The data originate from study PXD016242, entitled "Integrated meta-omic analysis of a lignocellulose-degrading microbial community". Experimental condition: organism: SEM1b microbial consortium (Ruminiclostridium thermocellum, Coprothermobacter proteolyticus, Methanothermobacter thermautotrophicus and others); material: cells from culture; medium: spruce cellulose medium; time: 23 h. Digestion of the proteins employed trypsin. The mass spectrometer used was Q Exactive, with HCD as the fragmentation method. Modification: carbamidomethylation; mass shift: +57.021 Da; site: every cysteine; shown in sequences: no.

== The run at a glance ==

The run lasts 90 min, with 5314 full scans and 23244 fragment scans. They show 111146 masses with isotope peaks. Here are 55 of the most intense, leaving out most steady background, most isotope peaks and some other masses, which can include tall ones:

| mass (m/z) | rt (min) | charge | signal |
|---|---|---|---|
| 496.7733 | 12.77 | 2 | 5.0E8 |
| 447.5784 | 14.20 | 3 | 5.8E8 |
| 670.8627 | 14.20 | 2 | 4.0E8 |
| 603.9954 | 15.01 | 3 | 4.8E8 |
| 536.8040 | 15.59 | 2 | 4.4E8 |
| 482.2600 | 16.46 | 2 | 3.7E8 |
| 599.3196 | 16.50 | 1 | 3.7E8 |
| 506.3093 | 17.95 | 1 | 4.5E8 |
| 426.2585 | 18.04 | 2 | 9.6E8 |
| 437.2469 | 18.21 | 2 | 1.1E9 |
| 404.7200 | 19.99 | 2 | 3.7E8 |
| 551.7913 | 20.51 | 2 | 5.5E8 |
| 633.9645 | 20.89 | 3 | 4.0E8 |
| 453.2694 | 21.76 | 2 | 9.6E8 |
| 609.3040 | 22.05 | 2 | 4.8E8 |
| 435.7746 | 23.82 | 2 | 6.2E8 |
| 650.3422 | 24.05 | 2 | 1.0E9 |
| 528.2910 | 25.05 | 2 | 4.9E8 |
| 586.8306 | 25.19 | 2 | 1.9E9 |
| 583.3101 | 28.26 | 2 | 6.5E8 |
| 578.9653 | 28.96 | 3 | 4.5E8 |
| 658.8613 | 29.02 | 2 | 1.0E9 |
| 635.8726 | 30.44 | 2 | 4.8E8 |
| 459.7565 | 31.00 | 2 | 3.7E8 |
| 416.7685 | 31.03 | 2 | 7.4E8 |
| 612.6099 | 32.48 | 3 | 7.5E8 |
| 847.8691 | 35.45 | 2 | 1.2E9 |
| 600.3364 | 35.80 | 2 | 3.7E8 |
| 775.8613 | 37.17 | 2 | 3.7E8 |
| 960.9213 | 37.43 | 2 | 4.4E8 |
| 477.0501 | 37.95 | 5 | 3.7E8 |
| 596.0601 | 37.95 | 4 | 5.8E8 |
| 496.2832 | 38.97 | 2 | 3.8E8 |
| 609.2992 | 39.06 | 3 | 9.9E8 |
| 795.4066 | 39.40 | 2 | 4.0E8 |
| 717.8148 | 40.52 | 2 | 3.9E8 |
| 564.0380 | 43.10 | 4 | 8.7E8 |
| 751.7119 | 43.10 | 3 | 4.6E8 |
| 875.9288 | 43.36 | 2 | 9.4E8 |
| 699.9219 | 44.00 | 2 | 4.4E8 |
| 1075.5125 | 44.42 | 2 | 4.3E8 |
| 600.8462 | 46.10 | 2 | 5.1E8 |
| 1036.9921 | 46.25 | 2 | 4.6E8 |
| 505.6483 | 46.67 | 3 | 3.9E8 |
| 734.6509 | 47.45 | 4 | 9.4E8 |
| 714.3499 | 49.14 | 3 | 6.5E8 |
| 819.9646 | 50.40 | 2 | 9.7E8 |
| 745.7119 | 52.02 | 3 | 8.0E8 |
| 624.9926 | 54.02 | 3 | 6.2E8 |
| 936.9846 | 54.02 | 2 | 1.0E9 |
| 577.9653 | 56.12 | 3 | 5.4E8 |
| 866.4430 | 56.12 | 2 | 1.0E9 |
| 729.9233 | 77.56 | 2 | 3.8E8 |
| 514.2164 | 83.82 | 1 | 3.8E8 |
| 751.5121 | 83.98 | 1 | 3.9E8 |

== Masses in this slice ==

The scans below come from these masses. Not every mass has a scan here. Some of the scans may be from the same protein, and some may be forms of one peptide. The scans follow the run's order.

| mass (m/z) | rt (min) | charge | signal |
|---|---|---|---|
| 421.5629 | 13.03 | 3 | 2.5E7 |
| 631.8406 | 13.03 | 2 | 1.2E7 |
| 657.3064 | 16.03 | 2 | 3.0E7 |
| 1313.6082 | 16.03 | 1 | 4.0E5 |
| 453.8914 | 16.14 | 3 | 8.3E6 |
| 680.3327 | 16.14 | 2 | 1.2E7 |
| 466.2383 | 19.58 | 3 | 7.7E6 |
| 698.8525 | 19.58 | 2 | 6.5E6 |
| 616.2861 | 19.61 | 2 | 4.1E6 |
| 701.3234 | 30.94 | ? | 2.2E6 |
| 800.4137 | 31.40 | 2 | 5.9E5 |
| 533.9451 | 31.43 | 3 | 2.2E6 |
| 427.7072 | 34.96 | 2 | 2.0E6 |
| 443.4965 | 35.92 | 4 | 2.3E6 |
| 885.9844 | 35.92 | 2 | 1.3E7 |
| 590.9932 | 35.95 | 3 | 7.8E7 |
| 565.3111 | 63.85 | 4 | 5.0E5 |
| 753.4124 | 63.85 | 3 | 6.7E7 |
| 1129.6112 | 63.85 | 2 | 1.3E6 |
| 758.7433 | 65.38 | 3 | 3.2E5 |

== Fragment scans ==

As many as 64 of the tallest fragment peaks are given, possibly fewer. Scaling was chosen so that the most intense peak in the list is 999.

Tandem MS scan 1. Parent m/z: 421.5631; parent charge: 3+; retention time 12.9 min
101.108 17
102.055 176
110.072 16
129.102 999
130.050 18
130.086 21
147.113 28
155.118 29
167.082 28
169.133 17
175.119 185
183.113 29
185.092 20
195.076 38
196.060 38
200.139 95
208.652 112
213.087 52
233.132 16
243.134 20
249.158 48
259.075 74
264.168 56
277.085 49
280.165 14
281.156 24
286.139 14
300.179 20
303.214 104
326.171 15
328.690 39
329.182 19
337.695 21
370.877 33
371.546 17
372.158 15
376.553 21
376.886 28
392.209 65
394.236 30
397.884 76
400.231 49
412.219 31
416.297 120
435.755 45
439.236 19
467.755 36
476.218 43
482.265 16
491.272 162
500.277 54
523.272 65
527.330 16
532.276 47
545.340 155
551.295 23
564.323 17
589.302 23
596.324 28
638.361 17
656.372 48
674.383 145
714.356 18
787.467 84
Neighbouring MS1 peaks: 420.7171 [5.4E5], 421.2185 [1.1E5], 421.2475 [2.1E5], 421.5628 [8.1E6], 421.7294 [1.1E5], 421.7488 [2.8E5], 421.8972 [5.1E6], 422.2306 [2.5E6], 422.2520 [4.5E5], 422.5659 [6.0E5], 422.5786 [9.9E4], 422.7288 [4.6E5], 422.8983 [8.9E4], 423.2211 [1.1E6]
Best hit: AKEM[Oxidation]IEELKR, probability 99%
Assignments:
101.108 17 imm(K)
102.055 176 imm(E)
110.072 16 ?
129.102 999 ?
130.050 18 ?
130.086 21 ?
147.113 28 ?
155.118 29 ?
167.082 28 ?
169.133 17 ?
175.119 185 y1
183.113 29 b2-NH3
185.092 20 ?
195.076 38 ?
196.060 38 ?
200.139 95 b2
208.652 112 y3++
213.087 52 ?
233.132 16 ?
243.134 20 ?
249.158 48 ?
259.075 74 ?
264.168 56 y4-H2O++
277.085 49 ?
280.165 14 ?
281.156 24 ?
286.139 14 ?
300.179 20 ?
303.214 104 y2
326.171 15 ?
328.690 39 y5-H2O++
329.182 19 b3
337.695 21 y5++
370.877 33 ?
371.546 17 ?
372.158 15 ?
376.553 21 ?
376.886 28 ?
392.209 65 ?
394.236 30 y6++
397.884 76 y9+++
400.231 49 p-CH4SO+++
412.219 31 b4-CH4SO
416.297 120 y3
435.755 45 y7-CH4SO++
439.236 19 ?
467.755 36 y7++
476.218 43 b4
482.265 16 ?
491.272 162 ?
500.277 54 y8-CH4SO++
523.272 65 y8-H2O++
527.330 16 y4-H2O
532.276 47 y8++
545.340 155 y4
551.295 23 ?
564.323 17 y9-CH4SO++
589.302 23 b5
596.324 28 y9++
638.361 17 ?
656.372 48 y5-H2O
674.383 145 y5
714.356 18 ?
787.467 84 y6

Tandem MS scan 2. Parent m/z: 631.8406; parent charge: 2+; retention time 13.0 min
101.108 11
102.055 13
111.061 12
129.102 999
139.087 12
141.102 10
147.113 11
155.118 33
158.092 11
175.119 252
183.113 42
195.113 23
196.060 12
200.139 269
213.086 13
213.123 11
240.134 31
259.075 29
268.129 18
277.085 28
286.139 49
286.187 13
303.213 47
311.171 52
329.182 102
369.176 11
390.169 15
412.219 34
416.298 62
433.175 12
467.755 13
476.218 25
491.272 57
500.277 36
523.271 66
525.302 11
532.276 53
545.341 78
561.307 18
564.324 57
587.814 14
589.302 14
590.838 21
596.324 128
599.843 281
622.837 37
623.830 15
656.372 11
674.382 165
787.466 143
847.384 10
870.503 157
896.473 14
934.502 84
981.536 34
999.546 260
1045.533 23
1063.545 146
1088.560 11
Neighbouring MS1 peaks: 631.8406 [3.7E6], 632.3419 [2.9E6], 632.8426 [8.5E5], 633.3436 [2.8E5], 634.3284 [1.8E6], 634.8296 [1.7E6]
The same neutral mass as scan 1, at another charge and at about the same time. Recurring here: scan 1's y2, y3, y4, y5, y6, y7++, y8++ and y9++.
Best hit: AKEM[Oxidation]IEELKR, probability 99%
Assignments:
101.108 11 imm(K)
102.055 13 imm(E)
111.061 12 ?
129.102 999 ?
139.087 12 ?
141.102 10 ?
147.113 11 ?
155.118 33 ?
158.092 11 y1-NH3
175.119 252 y1
183.113 42 b2-NH3
195.113 23 ?
196.060 12 ?
200.139 269 b2
213.086 13 ?
213.123 11 ?
240.134 31 ?
259.075 29 internal EM[Oxidation]-H2O
268.129 18 ?
277.085 28 internal EM[Oxidation]
286.139 49 ?
286.187 13 y2-NH3
303.213 47 y2
311.171 52 b3-H2O
329.182 102 b3
369.176 11 ?
390.169 15 internal EM[Oxidation]I
412.219 34 b4-CH4SO
416.298 62 y3
433.175 12 ?
467.755 13 y7++
476.218 25 b4
491.272 57 ?
500.277 36 y8-CH4SO++
523.271 66 y8-H2O++
525.302 11 b5-CH4SO
532.276 53 y8++
545.341 78 y4
561.307 18 a5
564.324 57 y9-CH4SO++
587.814 14 y9-NH3++
589.302 14 b5
590.838 21 ?
596.324 128 y9++
599.843 281 p-CH4SO++
622.837 37 p-H2O++
623.830 15 ?
656.372 11 y5-H2O
674.382 165 y5
787.466 143 y6
847.384 10 b7
870.503 157 y7-CH4SO
896.473 14 b8-CH4SO
934.502 84 y7
981.536 34 ?
999.546 260 y8-CH4SO
1045.533 23 y8-H2O
1063.545 146 y8
1088.560 11 b9

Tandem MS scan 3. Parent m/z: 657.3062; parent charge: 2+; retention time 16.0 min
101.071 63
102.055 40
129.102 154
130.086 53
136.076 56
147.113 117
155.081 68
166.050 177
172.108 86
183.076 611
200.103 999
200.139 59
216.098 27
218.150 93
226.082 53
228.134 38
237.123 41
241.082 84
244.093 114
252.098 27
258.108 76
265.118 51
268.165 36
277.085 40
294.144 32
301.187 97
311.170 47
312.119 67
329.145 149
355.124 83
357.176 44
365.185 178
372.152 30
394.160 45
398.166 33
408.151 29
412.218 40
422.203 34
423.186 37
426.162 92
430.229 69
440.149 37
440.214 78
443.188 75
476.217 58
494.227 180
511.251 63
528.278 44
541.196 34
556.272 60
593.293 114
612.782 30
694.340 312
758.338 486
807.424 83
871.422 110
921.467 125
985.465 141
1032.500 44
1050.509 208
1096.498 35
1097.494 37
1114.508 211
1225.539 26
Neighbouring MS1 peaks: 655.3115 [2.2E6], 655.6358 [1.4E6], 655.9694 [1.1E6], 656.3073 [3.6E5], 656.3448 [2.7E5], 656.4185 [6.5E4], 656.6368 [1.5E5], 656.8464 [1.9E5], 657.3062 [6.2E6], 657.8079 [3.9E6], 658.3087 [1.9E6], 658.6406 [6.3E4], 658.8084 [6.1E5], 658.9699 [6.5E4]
Best hit: AQENITYEM[Oxidation]AK, probability 99%
Assignments:
101.071 63 imm(Q)
102.055 40 imm(E)
129.102 154 y1-H2O
130.086 53 y1-NH3
136.076 56 imm(Y)
147.113 117 y1
155.081 68 ?
166.050 177 ?
172.108 86 a2
183.076 611 b2-NH3
200.103 999 b2
200.139 59 y2-H2O
216.098 27 internal EN-CO
218.150 93 y2
226.082 53 internal EN-H2O
228.134 38 internal NI
237.123 41 internal TY-CO
241.082 84 ?
244.093 114 internal EN
252.098 27 ?
258.108 76 internal QE
265.118 51 internal TY
268.165 36 ?
277.085 40 internal EM[Oxidation]
294.144 32 ?
301.187 97 y3-CH4SO
311.170 47 ?
312.119 67 b3-NH3
329.145 149 b3
355.124 83 ?
357.176 44 internal ENI
365.185 178 y3
372.152 30 internal QEN
394.160 45 internal TYE
398.166 33 ?
408.151 29 ?
412.218 40 ?
422.203 34 ?
423.186 37 ?
426.162 92 b4-NH3
430.229 69 y4-CH4SO
440.149 37 internal YEM[Oxidation]
440.214 78 ?
443.188 75 b4
476.217 58 y4-H2O
494.227 180 y4
511.251 63 ?
528.278 44 a5
541.196 34 internal TYEM[Oxidation]
556.272 60 b5
593.293 114 y5-CH4SO
612.782 30 y10-H2O++
694.340 312 y6-CH4SO
758.338 486 y6
807.424 83 y7-CH4SO
871.422 110 y7
921.467 125 y8-CH4SO
985.465 141 y8
1032.500 44 ?
1050.509 208 y9-CH4SO
1096.498 35 y9-H2O
1097.494 37 y9-H2O isotope
1114.508 211 y9
1225.539 26 y10-NH3

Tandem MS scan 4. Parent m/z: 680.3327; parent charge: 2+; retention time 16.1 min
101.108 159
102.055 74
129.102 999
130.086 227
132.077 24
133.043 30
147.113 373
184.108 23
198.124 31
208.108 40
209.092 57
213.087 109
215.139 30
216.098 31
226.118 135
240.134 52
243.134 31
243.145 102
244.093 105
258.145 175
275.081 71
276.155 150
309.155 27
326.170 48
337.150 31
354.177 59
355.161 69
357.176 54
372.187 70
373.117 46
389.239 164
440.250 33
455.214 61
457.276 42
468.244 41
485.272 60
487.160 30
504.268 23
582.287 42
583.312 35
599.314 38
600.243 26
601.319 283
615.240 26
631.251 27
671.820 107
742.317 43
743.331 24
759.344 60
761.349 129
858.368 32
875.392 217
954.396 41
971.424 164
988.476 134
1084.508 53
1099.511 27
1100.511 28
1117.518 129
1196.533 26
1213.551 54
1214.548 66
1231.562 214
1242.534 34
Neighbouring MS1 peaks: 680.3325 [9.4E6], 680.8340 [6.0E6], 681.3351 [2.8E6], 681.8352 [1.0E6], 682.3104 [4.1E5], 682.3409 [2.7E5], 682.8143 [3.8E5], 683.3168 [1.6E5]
Best hit: KNEINCPDLEK, probability 99%
Assignments:
101.108 159 a1
102.055 74 imm(E)
129.102 999 y1-H2O
130.086 227 y1-NH3
132.077 24 ?
133.043 30 imm(C(cam))
147.113 373 y1
184.108 23 ?
198.124 31 ?
208.108 40 ?
209.092 57 ?
213.087 109 internal PD
215.139 30 internal EI-CO
216.098 31 internal NE-CO
226.118 135 b2-NH3
240.134 52 ?
243.134 31 internal EI
243.145 102 b2
244.093 105 internal NE
258.145 175 y2-H2O
275.081 71 internal NC
276.155 150 y2
309.155 27 ?
326.170 48 internal PDL
337.150 31 ?
354.177 59 b3-H2O
355.161 69 b3-NH3
357.176 54 internal NEI
372.187 70 b3
373.117 46 internal CPD
389.239 164 y3
440.250 33 ?
455.214 61 internal PDLE
457.276 42 a4
468.244 41 b4-NH3
485.272 60 b4
487.160 30 internal NCPD
504.268 23 y4
582.287 42 b5-NH3
583.312 35 y5-H2O
599.314 38 b5
600.243 26 ?
601.319 283 y5
615.240 26 ?
631.251 27 ?
671.820 107 p-NH3++
742.317 43 b6-NH3
743.331 24 ?
759.344 60 b6
761.349 129 y6
858.368 32 y7-NH3
875.392 217 y7
954.396 41 b8-NH3
971.424 164 b8
988.476 134 y8
1084.508 53 b9
1099.511 27 y9-H2O
1100.511 28 y9-H2O isotope
1117.518 129 y9
1196.533 26 b10-NH3
1213.551 54 b10
1214.548 66 b10 isotope
1231.562 214 y10
1242.534 34 ?

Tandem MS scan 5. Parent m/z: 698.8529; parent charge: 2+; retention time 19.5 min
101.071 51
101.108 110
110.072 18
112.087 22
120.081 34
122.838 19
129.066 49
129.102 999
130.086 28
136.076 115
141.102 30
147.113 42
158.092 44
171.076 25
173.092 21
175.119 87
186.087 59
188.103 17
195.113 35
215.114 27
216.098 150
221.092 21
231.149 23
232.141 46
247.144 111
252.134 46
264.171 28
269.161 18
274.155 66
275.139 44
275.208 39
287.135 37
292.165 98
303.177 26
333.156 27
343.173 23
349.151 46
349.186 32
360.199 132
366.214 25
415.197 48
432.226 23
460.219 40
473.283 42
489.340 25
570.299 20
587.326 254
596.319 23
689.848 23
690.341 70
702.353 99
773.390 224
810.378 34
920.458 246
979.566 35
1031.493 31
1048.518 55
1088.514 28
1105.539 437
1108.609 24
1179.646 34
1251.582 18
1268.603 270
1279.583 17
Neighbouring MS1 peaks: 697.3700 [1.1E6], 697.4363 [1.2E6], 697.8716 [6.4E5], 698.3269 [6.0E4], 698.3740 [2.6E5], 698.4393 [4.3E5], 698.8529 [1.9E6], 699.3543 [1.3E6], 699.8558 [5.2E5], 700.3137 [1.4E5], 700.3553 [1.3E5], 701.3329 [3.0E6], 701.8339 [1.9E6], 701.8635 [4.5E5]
Best hit: KYGQFADNIGAGR, probability 99%
Assignments:
101.071 51 imm(Q)
101.108 110 a1
110.072 18 ?
112.087 22 imm(R-NH3)
120.081 34 imm(F)
122.838 19 ?
129.066 49 internal GA
129.102 999 ?
130.086 28 ?
136.076 115 imm(Y)
141.102 30 ?
147.113 42 ?
158.092 44 y1-NH3
171.076 25 ?
173.092 21 ?
175.119 87 y1
186.087 59 internal GQ
188.103 17 ?
195.113 35 ?
215.114 27 y2-NH3
216.098 150 ?
221.092 21 internal YG
231.149 23 ?
232.141 46 y2
247.144 111 ?
252.134 46 ?
264.171 28 a2
269.161 18 ?
274.155 66 b2-H2O
275.139 44 b2-NH3
275.208 39 ?
287.135 37 ?
292.165 98 b2
303.177 26 y3
333.156 27 internal GQF
343.173 23 y4-NH3
349.151 46 internal YGQ
349.186 32 b3
360.199 132 y4
366.214 25 ?
415.197 48 ?
432.226 23 ?
460.219 40 b4-NH3
473.283 42 y5
489.340 25 ?
570.299 20 y6-NH3
587.326 254 y6
596.319 23 ?
689.848 23 p-H2O++
690.341 70 p-NH3++
702.353 99 y7
773.390 224 y8
810.378 34 b7
920.458 246 y9
979.566 35 ?
1031.493 31 y10-NH3
1048.518 55 y10
1088.514 28 y11-NH3
1105.539 437 y11
1108.609 24 ?
1179.646 34 ?
1251.582 18 y12-NH3
1268.603 270 y12
1279.583 17 ?

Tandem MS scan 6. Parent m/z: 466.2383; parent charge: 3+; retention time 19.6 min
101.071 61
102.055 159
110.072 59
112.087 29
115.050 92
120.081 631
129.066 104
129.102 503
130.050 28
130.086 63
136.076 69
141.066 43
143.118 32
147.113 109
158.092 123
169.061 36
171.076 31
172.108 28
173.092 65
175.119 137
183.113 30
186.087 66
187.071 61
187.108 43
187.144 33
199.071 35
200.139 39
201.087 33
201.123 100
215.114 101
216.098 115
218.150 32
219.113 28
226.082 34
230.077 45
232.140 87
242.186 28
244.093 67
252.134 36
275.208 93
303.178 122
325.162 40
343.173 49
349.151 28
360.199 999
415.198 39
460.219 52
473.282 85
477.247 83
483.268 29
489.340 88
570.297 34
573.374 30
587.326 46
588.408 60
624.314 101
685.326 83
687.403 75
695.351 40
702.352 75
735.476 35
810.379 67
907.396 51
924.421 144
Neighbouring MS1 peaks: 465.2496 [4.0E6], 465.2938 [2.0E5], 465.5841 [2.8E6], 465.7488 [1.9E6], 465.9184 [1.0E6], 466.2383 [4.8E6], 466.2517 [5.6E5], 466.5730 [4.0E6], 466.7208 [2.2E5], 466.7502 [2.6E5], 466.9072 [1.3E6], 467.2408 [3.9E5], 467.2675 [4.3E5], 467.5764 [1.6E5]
The same neutral mass as scan 5, in a different charge state and at about the same time. Recurring here: scan 5's b7, y1, y2, y3, y4, y5, y6 and y7.
Best hit: KYGQFADNIGAGR, probability 99%
Assignments:
101.071 61 imm(Q)
102.055 159 ?
110.072 59 ?
112.087 29 imm(R-NH3)
115.050 92 ?
120.081 631 imm(F)
129.066 104 internal GA
129.102 503 ?
130.050 28 ?
130.086 63 ?
136.076 69 imm(Y)
141.066 43 ?
143.118 32 ?
147.113 109 ?
158.092 123 y1-NH3
169.061 36 ?
171.076 31 ?
172.108 28 ?
173.092 65 ?
175.119 137 y1
183.113 30 ?
186.087 66 internal GQ
187.071 61 internal AD
187.108 43 ?
187.144 33 ?
199.071 35 ?
200.139 39 ?
201.087 33 ?
201.123 100 ?
215.114 101 y2-NH3
216.098 115 ?
218.150 32 ?
219.113 28 internal FA
226.082 34 ?
230.077 45 internal DN
232.140 87 y2
242.186 28 ?
244.093 67 ?
252.134 36 ?
275.208 93 ?
303.178 122 y3
325.162 40 ?
343.173 49 y4-NH3
349.151 28 internal YGQ
360.199 999 y4
415.198 39 ?
460.219 52 b4-NH3
473.282 85 y5
477.247 83 b4
483.268 29 ?
489.340 88 ?
570.297 34 y6-NH3
573.374 30 ?
587.326 46 y6
588.408 60 ?
624.314 101 b5
685.326 83 y7-NH3
687.403 75 ?
695.351 40 b6
702.352 75 y7
735.476 35 ?
810.379 67 b7
907.396 51 b8-NH3
924.421 144 b8

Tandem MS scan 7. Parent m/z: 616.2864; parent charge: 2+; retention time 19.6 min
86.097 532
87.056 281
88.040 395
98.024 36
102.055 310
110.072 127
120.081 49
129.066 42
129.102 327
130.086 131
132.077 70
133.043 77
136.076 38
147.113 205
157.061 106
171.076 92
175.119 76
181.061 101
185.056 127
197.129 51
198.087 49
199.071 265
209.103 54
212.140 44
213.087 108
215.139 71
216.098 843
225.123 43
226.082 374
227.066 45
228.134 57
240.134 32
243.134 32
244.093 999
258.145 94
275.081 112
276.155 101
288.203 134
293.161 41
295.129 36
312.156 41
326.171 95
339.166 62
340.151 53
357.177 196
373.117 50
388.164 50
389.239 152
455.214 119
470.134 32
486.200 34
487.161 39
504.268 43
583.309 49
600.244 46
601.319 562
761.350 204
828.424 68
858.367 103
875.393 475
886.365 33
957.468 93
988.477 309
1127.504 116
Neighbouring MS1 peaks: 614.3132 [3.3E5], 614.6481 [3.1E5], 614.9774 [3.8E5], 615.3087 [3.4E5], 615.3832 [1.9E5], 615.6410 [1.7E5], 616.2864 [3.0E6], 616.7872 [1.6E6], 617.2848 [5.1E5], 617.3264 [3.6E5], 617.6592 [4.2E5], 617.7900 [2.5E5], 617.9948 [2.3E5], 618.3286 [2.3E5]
Against scan 4, this peptide measures about 128.09 Da lighter. Recurring here: scan 4's y1, y2, y3, y4, y5, y6, y7 and y8. Shifted by that mass: that scan's b3 to 244.093 (b2 here), b4 to 357.177 (b3 here).
Best hit: NEINCPDLEK, probability 99%
Assignments:
86.097 532 imm(L/I)
87.056 281 a1
88.040 395 imm(D)
98.024 36 ?
102.055 310 imm(E)
110.072 127 ?
120.081 49 ?
129.066 42 ?
129.102 327 y1-H2O
130.086 131 y1-NH3
132.077 70 ?
133.043 77 imm(C(cam))
136.076 38 ?
147.113 205 y1
157.061 106 ?
171.076 92 ?
175.119 76 ?
181.061 101 ?
185.056 127 ?
197.129 51 ?
198.087 49 ?
199.071 265 ?
209.103 54 ?
212.140 44 ?
213.087 108 internal PD
215.139 71 internal EI-CO
216.098 843 a2
225.123 43 internal EI-H2O
226.082 374 b2-H2O
227.066 45 b2-NH3
228.134 57 internal IN
240.134 32 ?
243.134 32 internal EI
244.093 999 b2
258.145 94 y2-H2O
275.081 112 internal NC
276.155 101 y2
288.203 134 ?
293.161 41 ?
295.129 36 ?
312.156 41 ?
326.171 95 internal PDL
339.166 62 b3-H2O
340.151 53 b3-NH3
357.177 196 b3
373.117 50 internal CPD
388.164 50 internal INC
389.239 152 y3
455.214 119 internal PDLE
470.134 32 ?
486.200 34 internal CPDL
487.161 39 internal NCPD
504.268 43 y4
583.309 49 y5-H2O
600.244 46 ?
601.319 562 y5
761.350 204 y6
828.424 68 ?
858.367 103 y7-NH3
875.393 475 y7
886.365 33 ?
957.468 93 ?
988.477 309 y8
1127.504 116 ?

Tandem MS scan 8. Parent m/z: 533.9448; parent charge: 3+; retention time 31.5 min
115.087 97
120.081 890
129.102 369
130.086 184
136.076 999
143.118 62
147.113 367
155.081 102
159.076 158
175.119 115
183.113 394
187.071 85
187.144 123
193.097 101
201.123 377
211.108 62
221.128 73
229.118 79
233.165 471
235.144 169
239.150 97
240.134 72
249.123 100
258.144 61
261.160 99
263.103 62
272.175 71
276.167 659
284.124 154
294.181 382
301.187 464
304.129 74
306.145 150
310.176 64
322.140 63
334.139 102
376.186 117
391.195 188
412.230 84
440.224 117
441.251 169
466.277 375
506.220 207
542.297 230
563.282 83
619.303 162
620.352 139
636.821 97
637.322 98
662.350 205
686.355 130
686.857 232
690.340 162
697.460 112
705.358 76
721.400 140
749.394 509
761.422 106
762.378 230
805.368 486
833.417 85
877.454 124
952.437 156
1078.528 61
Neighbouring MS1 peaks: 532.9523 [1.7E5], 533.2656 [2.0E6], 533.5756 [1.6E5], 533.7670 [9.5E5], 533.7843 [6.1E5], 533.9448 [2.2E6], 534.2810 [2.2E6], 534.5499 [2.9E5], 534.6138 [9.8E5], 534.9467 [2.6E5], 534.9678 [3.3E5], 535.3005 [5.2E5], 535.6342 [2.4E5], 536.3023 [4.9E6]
Best hit: EVVRPGQ[Deamidated]AGYTFFK, probability 99%
Assignments:
115.087 97 ?
120.081 890 imm(F)
129.102 369 y1-H2O
130.086 184 y1-NH3
136.076 999 imm(Y)
143.118 62 ?
147.113 367 y1
155.081 102 internal PG
159.076 158 internal GQ[Deamidated]-CO
175.119 115 ?
183.113 394 ?
187.071 85 internal GQ[Deamidated]
187.144 123 ?
193.097 101 ?
201.123 377 a2
211.108 62 b2-H2O
221.128 73 y3++
229.118 79 b2
233.165 471 ?
235.144 169 ?
239.150 97 ?
240.134 72 ?
249.123 100 internal TF
258.144 61 ?
261.160 99 ?
263.103 62 ?
272.175 71 ?
276.167 659 ?
284.124 154 internal PGQ[Deamidated]
294.181 382 y2
301.187 464 ?
304.129 74 internal GYT-H2O
306.145 150 ?
310.176 64 b3-H2O
322.140 63 internal GYT
334.139 102 ?
376.186 117 ?
391.195 188 ?
412.230 84 ?
440.224 117 internal RPGQ[Deamidated]
441.251 169 y3
466.277 375 b4-H2O
506.220 207 ?
542.297 230 y4
563.282 83 ?
619.303 162 ?
620.352 139 b6-H2O
636.821 97 y11++
637.322 98 y11++ isotope
662.350 205 ?
686.355 130 y12++
686.857 232 ?
690.340 162 ?
697.460 112 ?
705.358 76 y5
721.400 140 ?
749.394 509 b7-H2O
761.422 106 ?
762.378 230 y6
805.368 486 ?
833.417 85 y7
877.454 124 b9-H2O
952.437 156 ?
1078.528 61 ?

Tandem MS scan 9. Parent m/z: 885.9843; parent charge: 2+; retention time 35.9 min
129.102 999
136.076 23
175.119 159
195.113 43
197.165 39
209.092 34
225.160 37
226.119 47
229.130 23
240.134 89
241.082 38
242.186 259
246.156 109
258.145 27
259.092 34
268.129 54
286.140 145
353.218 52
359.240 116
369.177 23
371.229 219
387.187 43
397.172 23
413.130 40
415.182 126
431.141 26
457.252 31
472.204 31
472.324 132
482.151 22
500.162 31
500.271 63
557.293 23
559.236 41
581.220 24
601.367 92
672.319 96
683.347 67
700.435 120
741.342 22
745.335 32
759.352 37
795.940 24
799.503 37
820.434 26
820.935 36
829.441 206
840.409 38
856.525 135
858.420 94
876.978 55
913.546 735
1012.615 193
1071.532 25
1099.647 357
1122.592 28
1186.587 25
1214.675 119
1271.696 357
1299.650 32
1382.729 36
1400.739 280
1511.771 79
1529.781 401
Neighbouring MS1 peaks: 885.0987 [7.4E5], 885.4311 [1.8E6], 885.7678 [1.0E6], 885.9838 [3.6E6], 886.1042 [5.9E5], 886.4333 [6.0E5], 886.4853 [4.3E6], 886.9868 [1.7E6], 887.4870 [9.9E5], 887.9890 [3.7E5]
Best hit: IKEEGDSVGGVVEIIAR, probability 99%
Assignments:
129.102 999 ?
136.076 23 ?
175.119 159 y1
195.113 43 ?
197.165 39 ?
209.092 34 ?
225.160 37 b2-NH3
226.119 47 ?
229.130 23 y2-NH3
240.134 89 internal KE-H2O
241.082 38 internal EE-H2O
242.186 259 b2
246.156 109 y2
258.145 27 internal KE
259.092 34 internal EE
268.129 54 ?
286.140 145 ?
353.218 52 b3-H2O
359.240 116 y3
369.177 23 internal KEE-H2O
371.229 219 b3
387.187 43 internal KEE
397.172 23 ?
413.130 40 ?
415.182 126 ?
431.141 26 internal EEGD
457.252 31 ?
472.204 31 ?
472.324 132 y4
482.151 22 ?
500.162 31 ?
500.271 63 b4
557.293 23 b5
559.236 41 ?
581.220 24 ?
601.367 92 y5
672.319 96 b6
683.347 67 ?
700.435 120 y6
741.342 22 b7-H2O
745.335 32 ?
759.352 37 b7
795.940 24 ?
799.503 37 y7
820.434 26 y16-H2O++
820.935 36 y16-NH3++
829.441 206 y16++
840.409 38 b8-H2O
856.525 135 y8
858.420 94 b8
876.978 55 p-H2O++
913.546 735 y9
1012.615 193 y10
1071.532 25 b11
1099.647 357 y11
1122.592 28 ?
1186.587 25 ?
1214.675 119 y12
1271.696 357 y13
1299.650 32 b13
1382.729 36 y14-H2O
1400.739 280 y14
1511.771 79 y15-H2O
1529.781 401 y15

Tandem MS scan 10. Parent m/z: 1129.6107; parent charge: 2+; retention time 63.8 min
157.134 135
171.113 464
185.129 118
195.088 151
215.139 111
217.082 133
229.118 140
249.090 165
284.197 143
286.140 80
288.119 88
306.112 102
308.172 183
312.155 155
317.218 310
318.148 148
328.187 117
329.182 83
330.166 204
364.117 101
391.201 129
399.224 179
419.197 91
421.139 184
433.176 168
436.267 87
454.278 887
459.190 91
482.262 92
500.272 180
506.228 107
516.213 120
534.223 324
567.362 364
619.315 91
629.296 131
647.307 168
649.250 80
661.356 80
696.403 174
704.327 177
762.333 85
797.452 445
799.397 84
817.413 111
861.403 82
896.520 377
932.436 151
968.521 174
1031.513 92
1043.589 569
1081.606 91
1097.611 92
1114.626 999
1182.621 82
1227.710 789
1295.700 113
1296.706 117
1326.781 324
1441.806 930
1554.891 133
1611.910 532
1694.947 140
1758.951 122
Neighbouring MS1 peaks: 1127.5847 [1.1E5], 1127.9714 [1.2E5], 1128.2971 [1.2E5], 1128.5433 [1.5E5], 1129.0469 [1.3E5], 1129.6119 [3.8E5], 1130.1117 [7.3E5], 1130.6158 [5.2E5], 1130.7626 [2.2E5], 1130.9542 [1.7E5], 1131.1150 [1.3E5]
Best hit: AVLDTM[Oxidation]GIDVIAFVTEIHGIK, probability 99%
Assignments:
157.134 135 internal IA-CO
171.113 464 b2
185.129 118 internal IA
195.088 151 internal HG
215.139 111 ?
217.082 133 internal DT
229.118 140 internal LD
249.090 165 internal TM[Oxidation]
284.197 143 b3
286.140 80 internal GID
288.119 88 ?
306.112 102 internal TM[Oxidation]G
308.172 183 internal IHG
312.155 155 internal LDT-H2O
317.218 310 y3
318.148 148 internal M[Oxidation]GI
328.187 117 internal VLD
329.182 83 ?
330.166 204 internal LDT
364.117 101 internal DTM[Oxidation]
391.201 129 ?
399.224 179 b4
419.197 91 internal TM[Oxidation]GI
421.139 184 internal DTM[Oxidation]G
433.176 168 internal M[Oxidation]GID
436.267 87 y4-H2O
454.278 887 y4
459.190 91 ?
482.262 92 b5-H2O
500.272 180 b5
506.228 107 ?
516.213 120 ?
534.223 324 ?
567.362 364 y5
619.315 91 a6
629.296 131 b6-H2O
647.307 168 b6
649.250 80 ?
661.356 80 ?
696.403 174 y6
704.327 177 b7
762.333 85 ?
797.452 445 y7
799.397 84 b8-H2O
817.413 111 b8
861.403 82 ?
896.520 377 y8
932.436 151 b9
968.521 174 ?
1031.513 92 b10
1043.589 569 y9
1081.606 91 ?
1097.611 92 p-CH4SO++
1114.626 999 y10
1182.621 82 ?
1227.710 789 y11
1295.700 113 ?
1296.706 117 ?
1326.781 324 y12
1441.806 930 y13
1554.891 133 y14
1611.910 532 y15
1694.947 140 y16-CH4SO
1758.951 122 y16

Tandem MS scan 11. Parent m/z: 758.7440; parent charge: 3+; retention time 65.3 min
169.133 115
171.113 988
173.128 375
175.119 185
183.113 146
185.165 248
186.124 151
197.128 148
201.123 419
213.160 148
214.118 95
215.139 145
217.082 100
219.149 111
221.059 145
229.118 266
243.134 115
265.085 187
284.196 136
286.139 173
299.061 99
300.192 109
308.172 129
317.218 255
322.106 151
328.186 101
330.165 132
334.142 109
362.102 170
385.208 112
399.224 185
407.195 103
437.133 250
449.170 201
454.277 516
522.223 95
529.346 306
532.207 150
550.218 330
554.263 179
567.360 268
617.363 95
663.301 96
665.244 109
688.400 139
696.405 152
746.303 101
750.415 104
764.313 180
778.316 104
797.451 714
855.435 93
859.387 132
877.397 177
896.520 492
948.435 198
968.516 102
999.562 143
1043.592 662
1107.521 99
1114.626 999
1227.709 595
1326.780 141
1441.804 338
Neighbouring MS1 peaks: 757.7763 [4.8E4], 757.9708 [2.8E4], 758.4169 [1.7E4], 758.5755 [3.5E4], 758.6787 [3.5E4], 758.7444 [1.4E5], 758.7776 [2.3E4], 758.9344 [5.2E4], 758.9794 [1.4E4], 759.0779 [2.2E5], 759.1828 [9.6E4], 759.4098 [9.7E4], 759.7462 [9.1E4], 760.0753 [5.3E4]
Relative to scan 10, the neutral mass is about 16.00 Da heavier. Shared peaks include scan 10's y6, y7, y8, y9, y10, y11, y12 and y13. Moved by the same mass: scan 10's b6 to 663.301, b9 to 948.435.
Best hit: AVLDTM[Dioxidation]GIDVIAFVTEIHGIK, probability 90%
Assignments:
169.133 115 ?
171.113 988 b2
173.128 375 internal VT-CO
175.119 185 ?
183.113 146 internal VT-H2O
185.165 248 internal VL-CO
186.124 151 ?
197.128 148 ?
201.123 419 internal VT
213.160 148 internal VL
214.118 95 ?
215.139 145 internal EI-CO
217.082 100 internal DT
219.149 111 ?
221.059 145 internal M[Dioxidation]G
229.118 266 internal LD
243.134 115 internal EI
265.085 187 internal TM[Dioxidation]
284.196 136 b3
286.139 173 internal GID
299.061 99 ?
300.192 109 y3-NH3
308.172 129 internal IHG
317.218 255 y3
322.106 151 internal TM[Dioxidation]G
328.186 101 internal VLD
330.165 132 internal LDT
334.142 109 internal M[Dioxidation]GI
362.102 170 ?
385.208 112 internal GIDV
399.224 185 b4
407.195 103 ?
437.133 250 internal DTM[Dioxidation]G
449.170 201 internal M[Dioxidation]GID
454.277 516 y4
522.223 95 ?
529.346 306 ?
532.207 150 ?
550.218 330 ?
554.263 179 ?
567.360 268 y5
617.363 95 ?
663.301 96 b6
665.244 109 ?
688.400 139 ?
696.405 152 y6
746.303 101 ?
750.415 104 ?
764.313 180 ?
778.316 104 ?
797.451 714 y7
855.435 93 ?
859.387 132 ?
877.397 177 ?
896.520 492 y8
948.435 198 b9
968.516 102 ?
999.562 143 ?
1043.592 662 y9
1107.521 99 ?
1114.626 999 y10
1227.709 595 y11
1326.780 141 y12
1441.804 338 y13

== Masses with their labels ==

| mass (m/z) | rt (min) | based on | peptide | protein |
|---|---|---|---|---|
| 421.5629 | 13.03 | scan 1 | AKEM[Oxidation]IEELKR | aroC |
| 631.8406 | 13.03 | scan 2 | AKEM[Oxidation]IEELKR | aroC |
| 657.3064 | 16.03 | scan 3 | AQENITYEM[Oxidation]AK | aroC |
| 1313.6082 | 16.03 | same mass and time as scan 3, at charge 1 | AQENITYEM[Oxidation]AK | aroC |
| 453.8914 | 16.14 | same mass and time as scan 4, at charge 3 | KNEINCPDLEK | aroC |
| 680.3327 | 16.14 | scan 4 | KNEINCPDLEK | aroC |
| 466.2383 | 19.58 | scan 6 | KYGQFADNIGAGR | aroC |
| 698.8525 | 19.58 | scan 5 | KYGQFADNIGAGR | aroC |
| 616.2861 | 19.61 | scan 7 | NEINCPDLEK | aroC |
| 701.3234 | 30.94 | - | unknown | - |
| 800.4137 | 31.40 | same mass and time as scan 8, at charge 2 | EVVRPGQ[Deamidated]AGYTFFK | aroC |
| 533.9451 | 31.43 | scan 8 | EVVRPGQ[Deamidated]AGYTFFK | aroC |
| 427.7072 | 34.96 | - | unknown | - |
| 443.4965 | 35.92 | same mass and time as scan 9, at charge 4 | IKEEGDSVGGVVEIIAR | aroC |
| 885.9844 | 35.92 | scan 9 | IKEEGDSVGGVVEIIAR | aroC |
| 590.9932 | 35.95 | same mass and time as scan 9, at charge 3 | IKEEGDSVGGVVEIIAR | aroC |
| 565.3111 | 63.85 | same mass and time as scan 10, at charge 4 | AVLDTM[Oxidation]GIDVIAFVTEIHGIK | aroC |
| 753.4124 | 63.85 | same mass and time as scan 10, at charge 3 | AVLDTM[Oxidation]GIDVIAFVTEIHGIK | aroC |
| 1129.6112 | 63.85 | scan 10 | AVLDTM[Oxidation]GIDVIAFVTEIHGIK | aroC |
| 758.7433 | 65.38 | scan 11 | AVLDTM[Dioxidation]GIDVIAFVTEIHGIK | aroC |

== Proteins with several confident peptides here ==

- Scans 1, 2, 3, 4, 5, 6, 7, 8, 9, 10 and 11: 8 peptides of Chorismate synthase (aroC, A3DDD8, Acetivibrio thermocellus). These scans cover residues 118-144, 162-193 and 198-235 of its 394 residues.